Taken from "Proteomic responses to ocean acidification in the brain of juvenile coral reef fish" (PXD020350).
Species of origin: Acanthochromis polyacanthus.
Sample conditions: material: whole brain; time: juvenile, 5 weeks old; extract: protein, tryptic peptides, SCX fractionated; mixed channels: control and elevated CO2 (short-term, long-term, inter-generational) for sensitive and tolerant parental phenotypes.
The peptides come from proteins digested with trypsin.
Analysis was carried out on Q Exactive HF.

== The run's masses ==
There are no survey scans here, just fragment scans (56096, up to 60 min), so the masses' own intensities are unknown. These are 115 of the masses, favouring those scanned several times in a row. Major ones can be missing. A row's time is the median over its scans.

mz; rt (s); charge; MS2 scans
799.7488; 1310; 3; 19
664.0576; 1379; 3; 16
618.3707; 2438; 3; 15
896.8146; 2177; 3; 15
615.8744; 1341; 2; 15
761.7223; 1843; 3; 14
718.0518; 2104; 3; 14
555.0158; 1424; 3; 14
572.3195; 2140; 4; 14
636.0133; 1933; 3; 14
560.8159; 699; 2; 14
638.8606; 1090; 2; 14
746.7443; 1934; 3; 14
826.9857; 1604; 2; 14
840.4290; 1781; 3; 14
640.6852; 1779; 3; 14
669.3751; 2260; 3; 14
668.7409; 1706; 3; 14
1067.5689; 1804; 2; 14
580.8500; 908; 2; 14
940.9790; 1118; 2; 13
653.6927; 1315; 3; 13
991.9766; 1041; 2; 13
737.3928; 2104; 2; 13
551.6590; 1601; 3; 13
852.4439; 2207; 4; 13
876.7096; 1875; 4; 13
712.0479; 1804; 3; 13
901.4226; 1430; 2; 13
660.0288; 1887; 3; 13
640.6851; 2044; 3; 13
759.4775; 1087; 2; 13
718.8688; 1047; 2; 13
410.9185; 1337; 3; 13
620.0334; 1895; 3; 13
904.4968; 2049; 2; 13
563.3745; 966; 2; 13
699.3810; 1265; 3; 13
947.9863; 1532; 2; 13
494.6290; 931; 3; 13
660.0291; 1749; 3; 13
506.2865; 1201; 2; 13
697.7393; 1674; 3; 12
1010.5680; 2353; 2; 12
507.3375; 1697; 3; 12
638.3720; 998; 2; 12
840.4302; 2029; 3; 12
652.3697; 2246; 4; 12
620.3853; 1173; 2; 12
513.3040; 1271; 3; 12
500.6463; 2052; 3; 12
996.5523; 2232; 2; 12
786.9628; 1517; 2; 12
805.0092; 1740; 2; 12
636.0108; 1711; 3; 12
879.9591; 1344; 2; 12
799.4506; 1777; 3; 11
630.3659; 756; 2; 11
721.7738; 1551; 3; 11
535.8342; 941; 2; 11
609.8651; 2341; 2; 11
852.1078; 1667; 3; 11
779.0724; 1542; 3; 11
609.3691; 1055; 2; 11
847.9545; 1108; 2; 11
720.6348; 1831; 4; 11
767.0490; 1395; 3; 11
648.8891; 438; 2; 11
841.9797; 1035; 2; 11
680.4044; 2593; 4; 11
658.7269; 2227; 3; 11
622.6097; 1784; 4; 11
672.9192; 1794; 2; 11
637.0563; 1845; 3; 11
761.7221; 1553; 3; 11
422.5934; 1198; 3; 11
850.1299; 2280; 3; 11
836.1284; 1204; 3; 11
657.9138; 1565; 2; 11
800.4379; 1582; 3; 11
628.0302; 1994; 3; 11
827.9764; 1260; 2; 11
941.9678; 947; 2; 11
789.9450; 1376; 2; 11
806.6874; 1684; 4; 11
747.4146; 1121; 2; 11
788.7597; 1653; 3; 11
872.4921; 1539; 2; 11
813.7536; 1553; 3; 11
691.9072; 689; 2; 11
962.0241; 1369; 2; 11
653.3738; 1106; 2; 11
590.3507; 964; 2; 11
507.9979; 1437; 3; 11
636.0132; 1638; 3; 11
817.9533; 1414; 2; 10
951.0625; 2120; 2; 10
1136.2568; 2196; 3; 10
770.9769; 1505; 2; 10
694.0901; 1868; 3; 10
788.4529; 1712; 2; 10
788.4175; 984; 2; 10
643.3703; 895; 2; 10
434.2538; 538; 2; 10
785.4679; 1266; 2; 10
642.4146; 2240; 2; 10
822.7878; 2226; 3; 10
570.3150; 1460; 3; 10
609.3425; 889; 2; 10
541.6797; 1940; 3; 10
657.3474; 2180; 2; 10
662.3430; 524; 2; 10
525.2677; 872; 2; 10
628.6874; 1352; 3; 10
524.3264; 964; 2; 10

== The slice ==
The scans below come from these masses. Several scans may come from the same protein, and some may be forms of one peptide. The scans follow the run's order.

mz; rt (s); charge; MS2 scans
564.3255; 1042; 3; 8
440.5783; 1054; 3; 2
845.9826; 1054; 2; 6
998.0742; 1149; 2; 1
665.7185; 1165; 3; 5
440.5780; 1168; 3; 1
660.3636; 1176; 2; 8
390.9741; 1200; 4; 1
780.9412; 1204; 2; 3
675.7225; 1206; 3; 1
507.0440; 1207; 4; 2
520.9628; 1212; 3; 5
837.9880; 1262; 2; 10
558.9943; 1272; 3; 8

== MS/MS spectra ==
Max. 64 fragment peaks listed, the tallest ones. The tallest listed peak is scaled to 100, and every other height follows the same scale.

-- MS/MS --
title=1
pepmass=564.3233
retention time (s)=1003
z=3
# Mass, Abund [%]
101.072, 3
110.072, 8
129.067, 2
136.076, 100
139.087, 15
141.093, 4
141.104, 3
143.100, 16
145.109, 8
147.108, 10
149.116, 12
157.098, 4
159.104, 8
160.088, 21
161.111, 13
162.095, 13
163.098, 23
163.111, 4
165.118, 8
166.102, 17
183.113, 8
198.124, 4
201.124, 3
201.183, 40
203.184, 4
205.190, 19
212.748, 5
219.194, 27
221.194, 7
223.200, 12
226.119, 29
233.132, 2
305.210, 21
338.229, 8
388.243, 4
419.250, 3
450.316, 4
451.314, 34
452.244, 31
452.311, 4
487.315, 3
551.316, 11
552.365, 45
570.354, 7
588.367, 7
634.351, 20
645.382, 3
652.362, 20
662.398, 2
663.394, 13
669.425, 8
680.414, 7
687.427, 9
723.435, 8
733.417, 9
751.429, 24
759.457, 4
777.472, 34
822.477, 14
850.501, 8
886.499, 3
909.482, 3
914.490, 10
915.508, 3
Peptide matches:
1. (itraq8)-M(ox)VTVYPQTK(itraq8) 0.85
2. (itraq8)-M(ox)LSVYPQTK(itraq8) 0.10
Fragment ions under the best match: 451.314 -> y1+ +K(itraq8), 552.365 -> y2+ +T, 680.414 -> y3+ +Q, 777.472 -> y4+ +P, 452.244 -> b1+ +(itraq8)-M(ox), 551.316 -> b2+ +V, 652.362 -> b3+ +T, 751.429 -> b4+ +V, 914.490 -> b5+ +Y, 663.394 -> y3-NH3+, 759.457 -> y4-H2O+, 487.315 -> b2-CH4SO+, 634.351 -> b3-H2O+, 687.427 -> b4-CH4SO+, 733.417 -> b4-H2O+, 723.435 -> a4+, 886.499 -> a5+, 183.113 -> int. VT-H2O, 198.124 -> int. PQ-CO, 201.124 -> int. VT, 226.119 -> int. PQ, 101.072 -> immonium Q, 136.076 -> immonium Y, 305.210 -> whole tag

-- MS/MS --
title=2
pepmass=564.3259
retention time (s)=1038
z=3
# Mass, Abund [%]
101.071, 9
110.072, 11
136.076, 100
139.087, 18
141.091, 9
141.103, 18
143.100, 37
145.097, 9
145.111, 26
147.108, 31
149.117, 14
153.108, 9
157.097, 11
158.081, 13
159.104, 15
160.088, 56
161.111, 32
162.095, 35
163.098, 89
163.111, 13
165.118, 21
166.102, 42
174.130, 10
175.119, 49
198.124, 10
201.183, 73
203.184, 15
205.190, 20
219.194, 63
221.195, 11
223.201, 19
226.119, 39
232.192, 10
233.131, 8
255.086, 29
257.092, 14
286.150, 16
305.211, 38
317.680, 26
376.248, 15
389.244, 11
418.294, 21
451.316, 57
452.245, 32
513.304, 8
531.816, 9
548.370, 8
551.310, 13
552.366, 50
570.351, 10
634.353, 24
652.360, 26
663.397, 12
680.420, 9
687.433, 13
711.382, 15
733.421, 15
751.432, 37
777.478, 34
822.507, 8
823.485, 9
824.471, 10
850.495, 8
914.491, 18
The same precursor as scan 1. Recurring here: scan 1's b2+, b3+, b4+, b5+, y1+, y2+, y3+ and y4+.
Peptide matches:
1. (itraq8)-M(ox)VTVYPQTK(itraq8) 0.85
2. (itraq8)-M(ox)LSVYPQTK(itraq8) 0.10
Fragment ions under the best match: 451.316 -> y1+ +K(itraq8), 552.366 -> y2+ +T, 680.420 -> y3+ +Q, 777.478 -> y4+ +P, 389.244 -> y4++, 452.245 -> b1+ +(itraq8)-M(ox), 551.310 -> b2+ +V, 652.360 -> b3+ +T, 751.432 -> b4+ +V, 914.491 -> b5+ +Y, 663.397 -> y3-NH3+, 634.353 -> b3-H2O+, 687.433 -> b4-CH4SO+, 733.421 -> b4-H2O+, 850.495 -> b5-CH4SO+, 101.071 -> immonium Q, 136.076 -> immonium Y, 305.211 -> whole tag

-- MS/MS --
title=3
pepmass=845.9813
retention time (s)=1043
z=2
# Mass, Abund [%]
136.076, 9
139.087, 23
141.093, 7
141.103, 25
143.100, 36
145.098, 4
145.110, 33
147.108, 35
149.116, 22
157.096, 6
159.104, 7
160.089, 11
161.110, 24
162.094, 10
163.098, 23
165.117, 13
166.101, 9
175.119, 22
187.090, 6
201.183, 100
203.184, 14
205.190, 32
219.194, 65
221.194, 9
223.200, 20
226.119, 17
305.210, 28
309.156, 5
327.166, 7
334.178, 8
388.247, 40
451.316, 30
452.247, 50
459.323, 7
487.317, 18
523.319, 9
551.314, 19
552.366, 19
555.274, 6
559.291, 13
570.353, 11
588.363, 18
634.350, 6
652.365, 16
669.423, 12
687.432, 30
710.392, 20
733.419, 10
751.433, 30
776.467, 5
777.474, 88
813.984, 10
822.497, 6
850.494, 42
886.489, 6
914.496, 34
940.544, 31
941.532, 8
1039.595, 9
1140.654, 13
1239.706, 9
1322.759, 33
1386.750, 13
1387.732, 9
The same neutral mass as scan 1, in a different charge state. The peaks in common include that scan's b1+, b2+, b3+, b4+, b5+, y1+, y2+ and y4+.
Peptide matches:
1. (itraq8)-M(ox)VTVYPQTK(itraq8) 0.99
Fragment ions: 451.316 -> y1+ +K(itraq8), 552.366 -> y2+ +T, 777.474 -> y4+ +PQ, 940.544 -> y5+ +Y, 1039.595 -> y6+ +V, 1140.654 -> y7+ +T, 1239.706 -> y8+ +V, 452.247 -> b1+ +(itraq8)-M(ox), 551.314 -> b2+ +V, 652.365 -> b3+ +T, 751.433 -> b4+ +V, 914.496 -> b5+ +Y, 487.317 -> b2-CH4SO+, 588.363 -> b3-CH4SO+, 634.350 -> b3-H2O+, 687.432 -> b4-CH4SO+, 733.419 -> b4-H2O+, 850.494 -> b5-CH4SO+, 523.319 -> a2+, 813.984 -> prec-CH4SO++, 309.156 -> int. PQT-H2O, 327.166 -> int. PQT, 136.076 -> immonium Y, 305.210 -> whole tag

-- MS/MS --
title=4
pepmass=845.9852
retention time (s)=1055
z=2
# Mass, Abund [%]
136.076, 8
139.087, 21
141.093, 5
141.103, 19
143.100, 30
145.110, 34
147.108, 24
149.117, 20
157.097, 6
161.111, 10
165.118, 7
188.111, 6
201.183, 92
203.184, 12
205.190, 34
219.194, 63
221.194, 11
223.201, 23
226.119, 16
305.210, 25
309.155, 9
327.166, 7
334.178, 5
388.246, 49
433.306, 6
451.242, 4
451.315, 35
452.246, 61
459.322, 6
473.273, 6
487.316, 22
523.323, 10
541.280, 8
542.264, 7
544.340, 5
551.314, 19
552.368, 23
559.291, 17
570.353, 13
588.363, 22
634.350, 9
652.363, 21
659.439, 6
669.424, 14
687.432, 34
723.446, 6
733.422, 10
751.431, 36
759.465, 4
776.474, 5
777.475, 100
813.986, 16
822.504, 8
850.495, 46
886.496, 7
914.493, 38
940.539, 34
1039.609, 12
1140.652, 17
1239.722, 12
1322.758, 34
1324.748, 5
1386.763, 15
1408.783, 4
The same neutral mass as scan 2, in a different charge state and at about the same time. Shared peaks include that scan's b1+, b2+, b3+, b4+, b5+, y1+, y2+ and y4+.
Peptide matches:
1. (itraq8)-M(ox)VTVYPQTK(itraq8) 0.99
Fragment ions: 451.315 -> y1+ +K(itraq8), 552.368 -> y2+ +T, 777.475 -> y4+ +PQ, 940.539 -> y5+ +Y, 1039.609 -> y6+ +V, 1140.652 -> y7+ +T, 1239.722 -> y8+ +V, 452.246 -> b1+ +(itraq8)-M(ox), 551.314 -> b2+ +V, 652.363 -> b3+ +T, 751.431 -> b4+ +V, 914.493 -> b5+ +Y, 433.306 -> y1-H2O+, 759.465 -> y4-H2O+, 487.316 -> b2-CH4SO+, 588.363 -> b3-CH4SO+, 634.350 -> b3-H2O+, 687.432 -> b4-CH4SO+, 733.422 -> b4-H2O+, 850.495 -> b5-CH4SO+, 523.323 -> a2+, 886.496 -> a5+, 813.986 -> prec-CH4SO++, 309.155 -> int. PQT-H2O, 327.166 -> int. PQT, 136.076 -> immonium Y, 305.210 -> whole tag

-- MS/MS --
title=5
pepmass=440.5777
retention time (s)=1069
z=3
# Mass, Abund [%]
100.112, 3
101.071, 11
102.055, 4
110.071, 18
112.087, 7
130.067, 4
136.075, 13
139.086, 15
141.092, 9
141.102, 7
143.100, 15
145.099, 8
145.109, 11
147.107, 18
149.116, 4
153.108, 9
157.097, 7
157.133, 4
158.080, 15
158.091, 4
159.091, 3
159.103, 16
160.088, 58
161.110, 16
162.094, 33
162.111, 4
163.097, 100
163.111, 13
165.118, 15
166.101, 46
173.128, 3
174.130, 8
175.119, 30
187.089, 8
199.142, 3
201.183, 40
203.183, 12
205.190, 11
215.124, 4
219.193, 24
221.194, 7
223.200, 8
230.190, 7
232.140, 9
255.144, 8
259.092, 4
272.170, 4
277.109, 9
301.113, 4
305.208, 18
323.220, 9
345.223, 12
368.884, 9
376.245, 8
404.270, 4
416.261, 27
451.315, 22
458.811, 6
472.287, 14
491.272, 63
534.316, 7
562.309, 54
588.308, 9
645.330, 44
Peptide matches:
1. (itraq8)-ADAIGGDALGR 0.99
Fragment ions: 175.119 -> y1+ +R, 232.140 -> y2+ +G, 345.223 -> y3+ +L, 416.261 -> y4+ +A, 588.308 -> y6+ +GD, 645.330 -> y7+ +G, 376.245 -> b1+ +(itraq8)-A, 491.272 -> b2+ +D, 562.309 -> b3+ +A, 158.091 -> y1-NH3+, 534.316 -> a3+, 301.113 -> int. GGDA, 112.087 -> immonium R-NH3

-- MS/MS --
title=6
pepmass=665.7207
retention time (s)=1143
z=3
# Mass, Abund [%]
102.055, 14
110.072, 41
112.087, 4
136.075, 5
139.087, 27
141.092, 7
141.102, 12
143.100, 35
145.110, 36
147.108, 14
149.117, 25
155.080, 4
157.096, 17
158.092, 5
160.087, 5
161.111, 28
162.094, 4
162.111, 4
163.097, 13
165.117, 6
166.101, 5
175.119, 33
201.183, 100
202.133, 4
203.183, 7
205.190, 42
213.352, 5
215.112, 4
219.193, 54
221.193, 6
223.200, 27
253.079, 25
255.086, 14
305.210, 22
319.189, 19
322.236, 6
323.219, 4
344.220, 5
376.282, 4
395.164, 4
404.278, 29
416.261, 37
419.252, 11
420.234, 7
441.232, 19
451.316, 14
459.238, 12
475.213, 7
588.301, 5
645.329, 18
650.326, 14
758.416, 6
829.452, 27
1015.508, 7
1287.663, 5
Compared with scan 5, this peptide measures about 675.43 Da heavier. Recurring here: that scan's y1+, y4+, y6+ and y7+.
Peptide matches:
1. (itraq8)-VSGK(itraq8)ADAIGGDALGR 0.99
Fragment ions: 175.119 -> y1+ +R, 416.261 -> y4+ +ALG, 588.301 -> y6+ +GD, 645.329 -> y7+ +G, 758.416 -> y8+ +I, 829.452 -> y9+ +A, 1015.508 -> y11+ +AD, 404.278 -> b1+ +(itraq8)-V, 158.092 -> y1-NH3+, 215.112 -> y2-NH3+, 376.282 -> a1+, 112.087 -> immonium R-NH3, 305.210 -> whole tag

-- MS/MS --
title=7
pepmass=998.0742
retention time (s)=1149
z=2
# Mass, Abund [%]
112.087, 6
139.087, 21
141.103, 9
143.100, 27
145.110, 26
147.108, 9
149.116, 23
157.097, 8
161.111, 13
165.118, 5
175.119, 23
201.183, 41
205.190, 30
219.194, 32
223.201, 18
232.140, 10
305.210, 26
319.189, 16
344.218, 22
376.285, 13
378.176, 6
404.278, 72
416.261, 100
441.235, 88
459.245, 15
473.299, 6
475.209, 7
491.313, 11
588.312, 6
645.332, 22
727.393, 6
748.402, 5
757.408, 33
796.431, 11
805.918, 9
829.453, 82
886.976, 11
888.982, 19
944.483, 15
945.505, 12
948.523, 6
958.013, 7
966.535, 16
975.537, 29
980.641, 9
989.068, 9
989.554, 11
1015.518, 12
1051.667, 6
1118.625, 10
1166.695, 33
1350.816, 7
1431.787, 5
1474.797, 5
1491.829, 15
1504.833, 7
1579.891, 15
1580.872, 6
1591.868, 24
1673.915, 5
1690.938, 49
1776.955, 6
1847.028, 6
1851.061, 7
The same neutral mass as scan 6, in a different charge state and at about the same time. Recurring here: scan 6's b1+, y1+, y4+, y6+, y7+, y9+ and y11+.
Peptide matches:
1. (itraq8)-VSGK(itraq8)ADAIGGDALGR 0.99
Fragment ions: 175.119 -> y1+ +R, 232.140 -> y2+ +G, 416.261 -> y4+ +AL, 588.312 -> y6+ +GD, 645.332 -> y7+ +G, 829.453 -> y9+ +AI, 944.483 -> y10+ +D, 1015.518 -> y11+ +A, 1504.833 -> y13+ +GK(itraq8), 1591.868 -> y14+ +S, 796.431 -> y14++, 404.278 -> b1+ +(itraq8)-V, 491.313 -> b2+ +S, 980.641 -> b4+ +GK(itraq8), 1051.667 -> b5+ +A, 1166.695 -> b6+ +D, 1350.816 -> b8+ +AI, 1579.891 -> b11+ +GGD, 473.299 -> b2-H2O+, 376.285 -> a1+, 989.068 -> prec-H2O++, 989.554 -> prec-NH3++, 112.087 -> immonium R-NH3, 305.210 -> whole tag

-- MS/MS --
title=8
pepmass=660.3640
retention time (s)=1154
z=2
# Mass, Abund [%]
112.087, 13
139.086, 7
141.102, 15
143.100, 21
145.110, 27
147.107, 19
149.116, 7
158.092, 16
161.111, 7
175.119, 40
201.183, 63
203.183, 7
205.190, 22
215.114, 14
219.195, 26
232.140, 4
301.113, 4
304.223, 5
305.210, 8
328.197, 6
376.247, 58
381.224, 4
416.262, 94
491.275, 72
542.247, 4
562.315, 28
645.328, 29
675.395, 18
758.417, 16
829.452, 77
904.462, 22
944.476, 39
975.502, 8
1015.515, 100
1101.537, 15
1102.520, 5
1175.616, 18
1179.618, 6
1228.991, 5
Same neutral mass as scan 5, at another charge. Shared peaks include that scan's b1+, b2+, b3+, y1+, y2+, y4+ and y7+.
Peptide matches:
1. (itraq8)-ADAIGGDALGR 0.99
Fragment ions: 175.119 -> y1+ +R, 232.140 -> y2+ +G, 416.262 -> y4+ +AL, 645.328 -> y7+ +GGD, 758.417 -> y8+ +I, 829.452 -> y9+ +A, 944.476 -> y10+ +D, 376.247 -> b1+ +(itraq8)-A, 491.275 -> b2+ +D, 562.315 -> b3+ +A, 675.395 -> b4+ +I, 904.462 -> b7+ +GGD, 975.502 -> b8+ +A, 158.092 -> y1-NH3+, 215.114 -> y2-NH3+, 328.197 -> y3-NH3+, 301.113 -> int. GGDA, 112.087 -> immonium R-NH3, 305.210 -> whole tag

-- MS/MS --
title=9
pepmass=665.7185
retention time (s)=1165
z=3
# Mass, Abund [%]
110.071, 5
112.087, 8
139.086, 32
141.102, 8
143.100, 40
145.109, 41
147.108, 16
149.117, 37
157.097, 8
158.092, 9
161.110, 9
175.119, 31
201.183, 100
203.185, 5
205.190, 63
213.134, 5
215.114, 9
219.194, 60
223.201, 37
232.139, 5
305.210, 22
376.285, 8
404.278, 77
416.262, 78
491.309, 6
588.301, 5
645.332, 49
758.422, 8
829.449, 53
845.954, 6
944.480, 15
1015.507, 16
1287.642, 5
The same neutral mass as scan 7, in a different charge state and at about the same time. Recurring here: that scan's y1+, y2+, y4+, y6+, y7+, y9+, y10+ and y11+.
Peptide matches:
1. (itraq8)-VSGK(itraq8)ADAIGGDALGR 0.99
Fragment ions: 175.119 -> y1+ +R, 232.139 -> y2+ +G, 416.262 -> y4+ +AL, 588.301 -> y6+ +GD, 645.332 -> y7+ +G, 758.422 -> y8+ +I, 829.449 -> y9+ +A, 944.480 -> y10+ +D, 1015.507 -> y11+ +A, 404.278 -> b1+ +(itraq8)-V, 491.309 -> b2+ +S, 158.092 -> y1-NH3+, 215.114 -> y2-NH3+, 376.285 -> a1+, 112.087 -> immonium R-NH3, 305.210 -> whole tag

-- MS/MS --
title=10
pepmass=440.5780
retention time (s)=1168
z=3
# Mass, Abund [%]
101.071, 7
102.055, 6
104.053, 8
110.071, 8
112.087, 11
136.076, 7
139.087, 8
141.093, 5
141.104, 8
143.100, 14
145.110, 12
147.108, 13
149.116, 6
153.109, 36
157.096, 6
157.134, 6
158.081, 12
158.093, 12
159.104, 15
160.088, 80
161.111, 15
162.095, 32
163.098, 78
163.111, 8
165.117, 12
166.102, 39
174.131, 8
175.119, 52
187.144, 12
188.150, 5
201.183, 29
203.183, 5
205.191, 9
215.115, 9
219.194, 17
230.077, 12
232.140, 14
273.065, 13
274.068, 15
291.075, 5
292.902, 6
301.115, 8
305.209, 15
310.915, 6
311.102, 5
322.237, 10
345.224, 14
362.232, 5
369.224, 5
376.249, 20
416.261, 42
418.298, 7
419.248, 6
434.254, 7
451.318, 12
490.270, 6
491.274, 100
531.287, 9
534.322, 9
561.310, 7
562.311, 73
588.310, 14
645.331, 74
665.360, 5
The same precursor as scan 5, but 2 min later. Recurring here: scan 5's b2+, b3+, y1+, y2+, y3+, y4+, y6+ and y7+.
Peptide matches:
1. (itraq8)-ADAIGGDALGR 0.99
Fragment ions: 175.119 -> y1+ +R, 232.140 -> y2+ +G, 345.224 -> y3+ +L, 416.261 -> y4+ +A, 531.287 -> y5+ +D, 588.310 -> y6+ +G, 645.331 -> y7+ +G, 376.249 -> b1+ +(itraq8)-A, 491.274 -> b2+ +D, 562.311 -> b3+ +A, 158.093 -> y1-NH3+, 215.115 -> y2-NH3+, 534.322 -> a3+, 230.077 -> int. GGD, 301.115 -> int. GGDA, 112.087 -> immonium R-NH3

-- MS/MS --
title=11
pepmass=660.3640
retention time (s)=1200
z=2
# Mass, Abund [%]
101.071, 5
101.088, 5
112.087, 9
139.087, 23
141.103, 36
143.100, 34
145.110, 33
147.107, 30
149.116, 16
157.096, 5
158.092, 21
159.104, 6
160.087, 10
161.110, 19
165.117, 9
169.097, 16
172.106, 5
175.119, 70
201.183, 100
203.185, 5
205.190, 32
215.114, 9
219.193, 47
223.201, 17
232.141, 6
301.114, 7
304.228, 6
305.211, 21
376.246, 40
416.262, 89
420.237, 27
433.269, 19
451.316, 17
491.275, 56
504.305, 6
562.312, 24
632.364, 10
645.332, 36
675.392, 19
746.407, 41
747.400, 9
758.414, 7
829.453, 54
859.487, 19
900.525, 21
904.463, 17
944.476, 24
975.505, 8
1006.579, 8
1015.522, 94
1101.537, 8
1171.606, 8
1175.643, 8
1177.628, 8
Same precursor as scan 8. The peaks in common include that scan's b8+, y1+, y2+, y4+, y7+, y8+, y9+ and y10+.
Peptide matches:
1. (itraq8)-ADAIGGDALGR 0.99
Fragment ions: 175.119 -> y1+ +R, 232.141 -> y2+ +G, 416.262 -> y4+ +AL, 645.332 -> y7+ +GGD, 758.414 -> y8+ +I, 829.453 -> y9+ +A, 944.476 -> y10+ +D, 376.246 -> b1+ +(itraq8)-A, 491.275 -> b2+ +D, 562.312 -> b3+ +A, 675.392 -> b4+ +I, 904.463 -> b7+ +GGD, 975.505 -> b8+ +A, 158.092 -> y1-NH3+, 215.114 -> y2-NH3+, 301.114 -> int. GGDA, 112.087 -> immonium R-NH3, 305.211 -> whole tag

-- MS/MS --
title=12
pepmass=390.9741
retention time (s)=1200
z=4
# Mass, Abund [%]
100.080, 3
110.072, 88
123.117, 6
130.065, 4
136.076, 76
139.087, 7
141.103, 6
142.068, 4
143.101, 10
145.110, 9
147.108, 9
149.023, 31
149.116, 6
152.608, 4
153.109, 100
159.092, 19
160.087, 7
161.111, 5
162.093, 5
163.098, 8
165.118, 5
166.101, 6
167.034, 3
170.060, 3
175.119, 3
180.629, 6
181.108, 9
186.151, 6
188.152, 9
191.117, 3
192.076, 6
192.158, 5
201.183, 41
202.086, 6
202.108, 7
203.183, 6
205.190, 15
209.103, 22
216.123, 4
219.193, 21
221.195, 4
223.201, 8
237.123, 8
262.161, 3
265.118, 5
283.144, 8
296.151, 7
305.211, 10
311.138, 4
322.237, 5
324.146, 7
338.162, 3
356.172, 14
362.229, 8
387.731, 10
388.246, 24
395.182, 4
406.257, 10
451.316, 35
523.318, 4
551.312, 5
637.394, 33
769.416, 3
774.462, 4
Peptide matches:
1. (itraq8)-TYFAHWK(itraq8) 0.99
Fragment ions: 451.316 -> y1+ +K(itraq8), 637.394 -> y2+ +W, 774.462 -> y3+ +H, 387.731 -> y3++, 406.257 -> b1+ +(itraq8)-T, 551.312 -> b2-H2O+, 769.416 -> b4-H2O+, 356.172 -> int. FAH, 395.182 -> int. AHW, 110.072 -> immonium H, 136.076 -> immonium Y, 159.092 -> immonium W, 305.211 -> whole tag

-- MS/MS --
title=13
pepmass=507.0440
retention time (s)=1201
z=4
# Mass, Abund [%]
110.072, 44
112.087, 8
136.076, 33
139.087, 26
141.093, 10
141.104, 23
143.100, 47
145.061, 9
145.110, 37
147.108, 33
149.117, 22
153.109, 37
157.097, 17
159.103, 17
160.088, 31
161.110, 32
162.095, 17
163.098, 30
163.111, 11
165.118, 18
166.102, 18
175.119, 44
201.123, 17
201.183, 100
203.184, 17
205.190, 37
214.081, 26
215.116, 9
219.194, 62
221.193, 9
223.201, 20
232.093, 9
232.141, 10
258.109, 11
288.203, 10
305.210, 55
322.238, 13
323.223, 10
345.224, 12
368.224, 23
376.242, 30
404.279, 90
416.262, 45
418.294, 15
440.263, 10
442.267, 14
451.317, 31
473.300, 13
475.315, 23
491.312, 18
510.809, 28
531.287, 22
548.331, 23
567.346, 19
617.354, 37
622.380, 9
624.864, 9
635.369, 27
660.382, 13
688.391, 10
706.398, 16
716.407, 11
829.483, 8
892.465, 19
Peptide matches:
1. (itraq8)-VSGSAADIGK(itraq8)DALGR 0.99
Fragment ions: 175.119 -> y1+ +R, 232.141 -> y2+ +G, 345.224 -> y3+ +L, 416.262 -> y4+ +A, 531.287 -> y5+ +D, 510.809 -> y7++ +GK(itraq8), 567.346 -> y8++ +I, 624.864 -> y9++ +D, 660.382 -> y10++ +A, 404.279 -> b1+ +(itraq8)-V, 491.312 -> b2+ +S, 548.331 -> b3+ +G, 635.369 -> b4+ +S, 706.398 -> b5+ +A, 892.465 -> b7+ +AD, 215.116 -> y2-NH3+, 473.300 -> b2-H2O+, 617.354 -> b4-H2O+, 688.391 -> b5-H2O+, 214.081 -> int. SGS-H2O, 232.093 -> int. SGS, 258.109 -> int. AAD, 112.087 -> immonium R-NH3, 305.210 -> whole tag

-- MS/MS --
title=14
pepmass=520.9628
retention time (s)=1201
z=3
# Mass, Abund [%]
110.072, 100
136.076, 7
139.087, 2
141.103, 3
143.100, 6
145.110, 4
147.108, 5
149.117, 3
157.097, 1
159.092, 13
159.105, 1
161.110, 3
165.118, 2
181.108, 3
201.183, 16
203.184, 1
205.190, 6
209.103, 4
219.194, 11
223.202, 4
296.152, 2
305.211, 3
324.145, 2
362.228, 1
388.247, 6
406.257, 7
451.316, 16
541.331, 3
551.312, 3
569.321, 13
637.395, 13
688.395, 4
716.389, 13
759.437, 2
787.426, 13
Same neutral mass as scan 12, in a different charge state and at about the same time. Shared peaks include scan 12's b1+, y1+ and y2+.
Peptide matches:
1. (itraq8)-TYFAHWK(itraq8) 0.99
Fragment ions: 451.316 -> y1+ +K(itraq8), 637.395 -> y2+ +W, 406.257 -> b1+ +(itraq8)-T, 569.321 -> b2+ +Y, 716.389 -> b3+ +F, 787.426 -> b4+ +A, 551.312 -> b2-H2O+, 541.331 -> a2+, 688.395 -> a3+, 181.108 -> int. AH-CO, 209.103 -> int. AH, 324.145 -> int. HW, 110.072 -> immonium H, 136.076 -> immonium Y, 159.092 -> immonium W, 305.211 -> whole tag

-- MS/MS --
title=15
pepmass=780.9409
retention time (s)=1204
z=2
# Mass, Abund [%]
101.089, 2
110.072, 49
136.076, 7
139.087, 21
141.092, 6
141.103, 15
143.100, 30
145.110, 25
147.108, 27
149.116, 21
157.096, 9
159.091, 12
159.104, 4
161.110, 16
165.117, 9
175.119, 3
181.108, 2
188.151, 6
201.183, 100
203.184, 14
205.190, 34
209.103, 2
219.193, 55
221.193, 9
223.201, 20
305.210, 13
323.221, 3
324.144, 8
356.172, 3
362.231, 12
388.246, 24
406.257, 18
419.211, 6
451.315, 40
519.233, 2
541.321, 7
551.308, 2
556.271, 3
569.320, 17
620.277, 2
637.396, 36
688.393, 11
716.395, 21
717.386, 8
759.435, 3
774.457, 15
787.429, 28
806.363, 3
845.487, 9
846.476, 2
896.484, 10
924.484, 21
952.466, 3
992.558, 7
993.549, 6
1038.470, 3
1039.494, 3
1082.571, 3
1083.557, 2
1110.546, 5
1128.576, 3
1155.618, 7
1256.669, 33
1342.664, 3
Same neutral mass as scan 12, at another charge and at about the same time. Shared peaks include that scan's b1+, y1+, y2+ and y3+.
Peptide matches:
1. (itraq8)-TYFAHWK(itraq8) 0.99
Fragment ions: 451.315 -> y1+ +K(itraq8), 637.396 -> y2+ +W, 774.457 -> y3+ +H, 845.487 -> y4+ +A, 992.558 -> y5+ +F, 1155.618 -> y6+ +Y, 406.257 -> b1+ +(itraq8)-T, 569.320 -> b2+ +Y, 716.395 -> b3+ +F, 787.429 -> b4+ +A, 924.484 -> b5+ +H, 1110.546 -> b6+ +W, 551.308 -> b2-H2O+, 541.321 -> a2+, 688.393 -> a3+, 759.435 -> a4+, 896.484 -> a5+, 1082.571 -> a6+, 356.172 -> int. FAH, 519.233 -> int. YFAH, 110.072 -> immonium H, 136.076 -> immonium Y, 159.091 -> immonium W, 305.210 -> whole tag

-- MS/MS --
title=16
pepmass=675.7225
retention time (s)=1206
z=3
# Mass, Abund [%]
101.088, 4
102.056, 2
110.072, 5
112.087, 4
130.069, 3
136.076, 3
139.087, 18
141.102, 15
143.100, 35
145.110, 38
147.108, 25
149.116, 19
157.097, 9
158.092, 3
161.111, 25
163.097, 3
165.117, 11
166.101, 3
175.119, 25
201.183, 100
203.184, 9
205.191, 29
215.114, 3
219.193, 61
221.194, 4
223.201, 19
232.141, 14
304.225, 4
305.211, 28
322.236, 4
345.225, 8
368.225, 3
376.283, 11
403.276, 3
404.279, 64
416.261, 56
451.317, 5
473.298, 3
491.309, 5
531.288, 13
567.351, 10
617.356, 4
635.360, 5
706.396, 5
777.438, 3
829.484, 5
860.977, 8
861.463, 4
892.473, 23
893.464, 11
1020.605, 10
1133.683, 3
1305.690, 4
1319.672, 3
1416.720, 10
Same neutral mass as scan 13, at another charge and at about the same time. Recurring here: scan 13's b5+, b7+, y1+, y2+, y3+, y4+, y5+ and y8++.
Peptide matches:
1. (itraq8)-VSGSAADIGK(itraq8)DALGR 0.99
Fragment ions: 175.119 -> y1+ +R, 232.141 -> y2+ +G, 345.225 -> y3+ +L, 416.261 -> y4+ +A, 531.288 -> y5+ +D, 1020.605 -> y7+ +GK(itraq8), 1133.683 -> y8+ +I, 567.351 -> y8++, 404.279 -> b1+ +(itraq8)-V, 491.309 -> b2+ +S, 635.360 -> b4+ +GS, 706.396 -> b5+ +A, 777.438 -> b6+ +A, 892.473 -> b7+ +D, 158.092 -> y1-NH3+, 215.114 -> y2-NH3+, 473.298 -> b2-H2O+, 617.356 -> b4-H2O+, 376.283 -> a1+, 112.087 -> immonium R-NH3, 305.211 -> whole tag

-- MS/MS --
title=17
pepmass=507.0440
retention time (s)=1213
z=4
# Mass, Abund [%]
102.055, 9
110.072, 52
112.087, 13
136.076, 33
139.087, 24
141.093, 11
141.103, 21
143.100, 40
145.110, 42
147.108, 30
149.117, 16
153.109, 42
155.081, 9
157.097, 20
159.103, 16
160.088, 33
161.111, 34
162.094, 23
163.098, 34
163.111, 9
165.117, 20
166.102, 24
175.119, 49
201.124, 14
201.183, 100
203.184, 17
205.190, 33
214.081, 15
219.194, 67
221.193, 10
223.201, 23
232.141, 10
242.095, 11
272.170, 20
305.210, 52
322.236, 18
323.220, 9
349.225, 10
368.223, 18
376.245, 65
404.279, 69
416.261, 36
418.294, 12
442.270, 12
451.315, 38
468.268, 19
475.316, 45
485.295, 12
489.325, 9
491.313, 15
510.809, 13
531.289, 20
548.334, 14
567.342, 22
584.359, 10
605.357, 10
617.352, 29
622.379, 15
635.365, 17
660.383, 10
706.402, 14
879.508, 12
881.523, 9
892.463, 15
Same precursor as scan 13 and at about the same time. The peaks in common include scan 13's b5+, b7+, y1+, y2+, y4+, y5+, y7++ and y10++.
Peptide matches:
1. (itraq8)-VSGSAADIGK(itraq8)DALGR 0.99
Fragment ions: 175.119 -> y1+ +R, 232.141 -> y2+ +G, 416.261 -> y4+ +AL, 531.289 -> y5+ +D, 510.809 -> y7++ +GK(itraq8), 660.383 -> y10++ +ADI, 404.279 -> b1+ +(itraq8)-V, 491.313 -> b2+ +S, 548.334 -> b3+ +G, 635.365 -> b4+ +S, 706.402 -> b5+ +A, 892.463 -> b7+ +AD, 617.352 -> b4-H2O+, 605.357 -> int. GK(itraq8)D, 112.087 -> immonium R-NH3, 305.210 -> whole tag

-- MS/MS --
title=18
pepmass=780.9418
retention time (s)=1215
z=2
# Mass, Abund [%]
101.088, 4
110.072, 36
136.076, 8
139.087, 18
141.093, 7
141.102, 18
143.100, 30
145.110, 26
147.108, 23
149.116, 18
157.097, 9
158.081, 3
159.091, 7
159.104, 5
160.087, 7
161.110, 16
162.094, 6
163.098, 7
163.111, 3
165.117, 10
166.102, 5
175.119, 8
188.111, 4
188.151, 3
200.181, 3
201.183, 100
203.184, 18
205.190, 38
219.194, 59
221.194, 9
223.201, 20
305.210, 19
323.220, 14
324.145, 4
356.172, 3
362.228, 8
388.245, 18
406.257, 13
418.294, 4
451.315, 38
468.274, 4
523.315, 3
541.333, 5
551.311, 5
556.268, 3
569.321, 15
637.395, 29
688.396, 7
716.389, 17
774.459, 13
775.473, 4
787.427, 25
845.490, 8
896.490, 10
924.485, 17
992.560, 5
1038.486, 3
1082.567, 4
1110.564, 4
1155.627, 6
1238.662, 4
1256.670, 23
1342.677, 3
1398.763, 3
Same neutral mass as scan 12, at another charge and at about the same time. The peaks in common include scan 12's b1+, y1+, y2+ and y3+.
Peptide matches:
1. (itraq8)-TYFAHWK(itraq8) 0.99
Fragment ions: 451.315 -> y1+ +K(itraq8), 637.395 -> y2+ +W, 774.459 -> y3+ +H, 845.490 -> y4+ +A, 992.560 -> y5+ +F, 1155.627 -> y6+ +Y, 406.257 -> b1+ +(itraq8)-T, 569.321 -> b2+ +Y, 716.389 -> b3+ +F, 787.427 -> b4+ +A, 924.485 -> b5+ +H, 1110.564 -> b6+ +W, 551.311 -> b2-H2O+, 688.396 -> a3+, 896.490 -> a5+, 1082.567 -> a6+, 356.172 -> int. FAH, 110.072 -> immonium H, 136.076 -> immonium Y, 159.091 -> immonium W, 305.210 -> whole tag

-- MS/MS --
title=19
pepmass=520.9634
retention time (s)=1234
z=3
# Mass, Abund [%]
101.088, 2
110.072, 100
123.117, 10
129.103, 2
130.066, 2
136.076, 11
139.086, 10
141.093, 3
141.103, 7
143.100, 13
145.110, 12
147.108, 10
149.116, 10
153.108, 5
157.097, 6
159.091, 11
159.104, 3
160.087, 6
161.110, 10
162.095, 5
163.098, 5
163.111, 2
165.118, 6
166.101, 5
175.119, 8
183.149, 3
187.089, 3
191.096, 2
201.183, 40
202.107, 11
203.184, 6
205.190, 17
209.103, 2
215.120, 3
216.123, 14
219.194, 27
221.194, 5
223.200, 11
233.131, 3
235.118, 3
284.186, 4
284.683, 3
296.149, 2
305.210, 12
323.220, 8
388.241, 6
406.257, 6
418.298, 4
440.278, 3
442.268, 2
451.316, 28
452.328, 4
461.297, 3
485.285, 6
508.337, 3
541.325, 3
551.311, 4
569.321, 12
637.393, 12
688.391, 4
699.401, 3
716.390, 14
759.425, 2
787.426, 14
The same neutral mass as scan 18, at another charge and at about the same time. Shared peaks include scan 18's b1+, b2+, b3+, b4+, y1+ and y2+.
Peptide matches:
1. (itraq8)-TYFAHWK(itraq8) 0.99
Fragment ions: 451.316 -> y1+ +K(itraq8), 637.393 -> y2+ +W, 406.257 -> b1+ +(itraq8)-T, 569.321 -> b2+ +Y, 716.390 -> b3+ +F, 787.426 -> b4+ +A, 551.311 -> b2-H2O+, 541.325 -> a2+, 688.391 -> a3+, 110.072 -> immonium H, 136.076 -> immonium Y, 159.091 -> immonium W, 305.210 -> whole tag

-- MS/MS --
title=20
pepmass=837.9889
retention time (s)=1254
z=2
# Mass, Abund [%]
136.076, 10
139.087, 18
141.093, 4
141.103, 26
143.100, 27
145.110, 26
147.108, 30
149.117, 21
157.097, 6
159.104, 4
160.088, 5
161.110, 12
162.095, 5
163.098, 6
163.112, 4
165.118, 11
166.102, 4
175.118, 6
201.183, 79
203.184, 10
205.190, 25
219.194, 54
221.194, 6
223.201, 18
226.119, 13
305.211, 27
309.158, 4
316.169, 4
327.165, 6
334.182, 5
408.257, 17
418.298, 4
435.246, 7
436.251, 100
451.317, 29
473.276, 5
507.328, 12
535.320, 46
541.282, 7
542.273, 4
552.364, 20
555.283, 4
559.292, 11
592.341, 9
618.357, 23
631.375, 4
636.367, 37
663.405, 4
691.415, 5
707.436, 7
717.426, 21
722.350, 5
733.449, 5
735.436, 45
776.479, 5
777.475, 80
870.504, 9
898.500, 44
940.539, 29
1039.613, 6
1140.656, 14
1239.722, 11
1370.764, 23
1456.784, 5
Compared with scan 3, the neutral mass is about 15.98 Da lighter. Recurring here: that scan's y1+, y2+, y4+, y5+, y6+, y7+ and y8+. Shifted by that mass: scan 3's b1+ to 436.251, b2+ to 535.320, b3+ to 636.367, b4+ to 735.436, b5+ to 898.500.
Peptide matches:
1. (itraq8)-MVTVYPQTK(itraq8) 0.99
Fragment ions: 451.317 -> y1+ +K(itraq8), 552.364 -> y2+ +T, 777.475 -> y4+ +PQ, 940.539 -> y5+ +Y, 1039.613 -> y6+ +V, 1140.656 -> y7+ +T, 1239.722 -> y8+ +V, 436.251 -> b1+ +(itraq8)-M, 535.320 -> b2+ +V, 636.367 -> b3+ +T, 735.436 -> b4+ +V, 898.500 -> b5+ +Y, 618.357 -> b3-H2O+, 717.426 -> b4-H2O+, 408.257 -> a1+, 507.328 -> a2+, 707.436 -> a4+, 870.504 -> a5+, 226.119 -> int. PQ, 309.158 -> int. PQT-H2O, 327.165 -> int. PQT, 136.076 -> immonium Y, 305.211 -> whole tag

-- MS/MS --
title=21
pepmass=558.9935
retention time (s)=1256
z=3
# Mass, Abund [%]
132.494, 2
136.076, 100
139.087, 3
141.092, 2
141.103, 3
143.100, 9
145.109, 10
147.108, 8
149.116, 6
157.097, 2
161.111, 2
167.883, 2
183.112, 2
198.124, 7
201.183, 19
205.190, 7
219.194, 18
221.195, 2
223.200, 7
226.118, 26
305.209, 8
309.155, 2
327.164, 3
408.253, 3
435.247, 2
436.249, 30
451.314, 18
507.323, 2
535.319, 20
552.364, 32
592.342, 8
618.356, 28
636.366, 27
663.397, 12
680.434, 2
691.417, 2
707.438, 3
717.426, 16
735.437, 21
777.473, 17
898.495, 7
The same neutral mass as scan 20, at another charge and at about the same time. Shared peaks include scan 20's b1+, b2+, b3+, b4+, b5+, y1+, y2+ and y4+.
Peptide matches:
1. (itraq8)-MVTVYPQTK(itraq8) 0.95
Fragment ions: 451.314 -> y1+ +K(itraq8), 552.364 -> y2+ +T, 777.473 -> y4+ +PQ, 436.249 -> b1+ +(itraq8)-M, 535.319 -> b2+ +V, 636.366 -> b3+ +T, 735.437 -> b4+ +V, 898.495 -> b5+ +Y, 663.397 -> y3-NH3+, 618.356 -> b3-H2O+, 717.426 -> b4-H2O+, 408.253 -> a1+, 507.323 -> a2+, 707.438 -> a4+, 198.124 -> int. PQ-CO, 226.118 -> int. PQ, 309.155 -> int. PQT-H2O, 327.164 -> int. PQT, 136.076 -> immonium Y, 305.209 -> whole tag

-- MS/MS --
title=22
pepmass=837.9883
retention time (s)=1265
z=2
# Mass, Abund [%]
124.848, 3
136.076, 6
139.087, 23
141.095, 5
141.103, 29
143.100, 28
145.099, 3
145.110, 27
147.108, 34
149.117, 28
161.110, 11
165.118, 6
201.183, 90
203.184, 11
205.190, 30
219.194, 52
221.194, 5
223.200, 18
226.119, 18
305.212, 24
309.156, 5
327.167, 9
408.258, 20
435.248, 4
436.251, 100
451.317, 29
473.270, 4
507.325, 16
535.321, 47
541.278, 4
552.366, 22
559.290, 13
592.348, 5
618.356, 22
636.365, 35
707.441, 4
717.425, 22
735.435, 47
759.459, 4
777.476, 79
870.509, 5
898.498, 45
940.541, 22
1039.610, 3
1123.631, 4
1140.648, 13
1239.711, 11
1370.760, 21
Same precursor as scan 20 and at about the same time. The peaks in common include scan 20's b5+, y1+, y2+, y4+, y5+, y6+, y7+ and y8+.
Peptide matches:
1. (itraq8)-MVTVYPQTK(itraq8) 0.99
Fragment ions: 451.317 -> y1+ +K(itraq8), 552.366 -> y2+ +T, 777.476 -> y4+ +PQ, 940.541 -> y5+ +Y, 1039.610 -> y6+ +V, 1140.648 -> y7+ +T, 1239.711 -> y8+ +V, 436.251 -> b1+ +(itraq8)-M, 535.321 -> b2+ +V, 636.365 -> b3+ +T, 735.435 -> b4+ +V, 898.498 -> b5+ +Y, 759.459 -> y4-H2O+, 618.356 -> b3-H2O+, 717.425 -> b4-H2O+, 408.258 -> a1+, 507.325 -> a2+, 707.441 -> a4+, 870.509 -> a5+, 226.119 -> int. PQ, 309.156 -> int. PQT-H2O, 327.167 -> int. PQT, 136.076 -> immonium Y, 305.212 -> whole tag

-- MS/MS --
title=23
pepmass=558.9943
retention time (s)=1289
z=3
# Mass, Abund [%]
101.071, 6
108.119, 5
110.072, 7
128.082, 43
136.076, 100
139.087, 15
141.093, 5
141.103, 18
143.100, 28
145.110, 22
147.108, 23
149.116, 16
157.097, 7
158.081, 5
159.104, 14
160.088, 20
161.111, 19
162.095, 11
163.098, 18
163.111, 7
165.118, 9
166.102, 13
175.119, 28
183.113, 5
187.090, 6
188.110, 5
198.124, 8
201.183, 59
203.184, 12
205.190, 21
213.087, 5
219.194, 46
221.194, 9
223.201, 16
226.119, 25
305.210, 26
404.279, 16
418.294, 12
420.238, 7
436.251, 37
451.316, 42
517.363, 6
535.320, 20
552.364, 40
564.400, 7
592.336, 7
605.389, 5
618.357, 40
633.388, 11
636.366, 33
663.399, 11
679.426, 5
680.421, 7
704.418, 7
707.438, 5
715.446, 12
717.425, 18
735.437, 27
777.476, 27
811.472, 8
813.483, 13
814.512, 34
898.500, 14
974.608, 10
Same neutral mass as scan 22, at another charge and at about the same time. The peaks in common include scan 22's b1+, b2+, b3+, b4+, b5+, y1+, y2+ and y4+.
Peptide matches:
1. (itraq8)-MVTVYPQTK(itraq8) 0.95
Fragment ions: 451.316 -> y1+ +K(itraq8), 552.364 -> y2+ +T, 680.421 -> y3+ +Q, 777.476 -> y4+ +P, 436.251 -> b1+ +(itraq8)-M, 535.320 -> b2+ +V, 636.366 -> b3+ +T, 735.437 -> b4+ +V, 898.500 -> b5+ +Y, 663.399 -> y3-NH3+, 618.357 -> b3-H2O+, 717.425 -> b4-H2O+, 707.438 -> a4+, 101.071 -> immonium Q, 136.076 -> immonium Y, 305.210 -> whole tag

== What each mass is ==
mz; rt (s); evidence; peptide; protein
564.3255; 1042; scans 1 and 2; (itraq8)-M(ox)VTVYPQTK(itraq8); Hemoglobin embryonic subunit alpha-like (A0A3Q1GVW1) (or a close relative)
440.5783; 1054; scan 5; (itraq8)-ADAIGGDALGR; Hemoglobin embryonic subunit alpha-like (A0A3Q1GVW1) (or a close relative)
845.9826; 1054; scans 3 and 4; (itraq8)-M(ox)VTVYPQTK(itraq8); Hemoglobin embryonic subunit alpha-like (A0A3Q1GVW1) (or a close relative)
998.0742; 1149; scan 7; (itraq8)-VSGK(itraq8)ADAIGGDALGR; Hemoglobin embryonic subunit alpha-like (A0A3Q1GVW1) (or a close relative)
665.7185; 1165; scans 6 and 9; (itraq8)-VSGK(itraq8)ADAIGGDALGR; Hemoglobin embryonic subunit alpha-like (A0A3Q1GVW1) (or a close relative)
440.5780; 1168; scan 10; (itraq8)-ADAIGGDALGR; Hemoglobin embryonic subunit alpha-like (A0A3Q1GVW1) (or a close relative)
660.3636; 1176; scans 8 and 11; (itraq8)-ADAIGGDALGR; Hemoglobin embryonic subunit alpha-like (A0A3Q1GVW1) (or a close relative)
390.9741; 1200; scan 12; (itraq8)-TYFAHWK(itraq8); Hemoglobin embryonic subunit alpha-like (A0A3Q1GVW1) (or a close relative)
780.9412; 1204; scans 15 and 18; (itraq8)-TYFAHWK(itraq8); Hemoglobin embryonic subunit alpha-like (A0A3Q1GVW1) (or a close relative)
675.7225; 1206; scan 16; (itraq8)-VSGSAADIGK(itraq8)DALGR; a variant or close relative of Hemoglobin embryonic subunit alpha-like (A0A3Q1GVW1)
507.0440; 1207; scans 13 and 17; (itraq8)-VSGSAADIGK(itraq8)DALGR; a variant or close relative of Hemoglobin embryonic subunit alpha-like (A0A3Q1GVW1)
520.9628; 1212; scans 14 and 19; (itraq8)-TYFAHWK(itraq8); Hemoglobin embryonic subunit alpha-like (A0A3Q1GVW1) (or a close relative)
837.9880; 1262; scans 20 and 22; (itraq8)-MVTVYPQTK(itraq8); Hemoglobin embryonic subunit alpha-like (A0A3Q1GVW1) (or a close relative)
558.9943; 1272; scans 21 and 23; (itraq8)-MVTVYPQTK(itraq8); Hemoglobin embryonic subunit alpha-like (A0A3Q1GVW1) (or a close relative)

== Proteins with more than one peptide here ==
- Scans 1, 2, 3, 4, 5, 6, 7, 8, 9, 10, 11, 12, 13, 14, 15, 16, 17, 18, 19, 20, 21, 22 and 23: 5 peptides of Hemoglobin embryonic subunit alpha-like (A0A3Q1GVW1) or of its close relatives.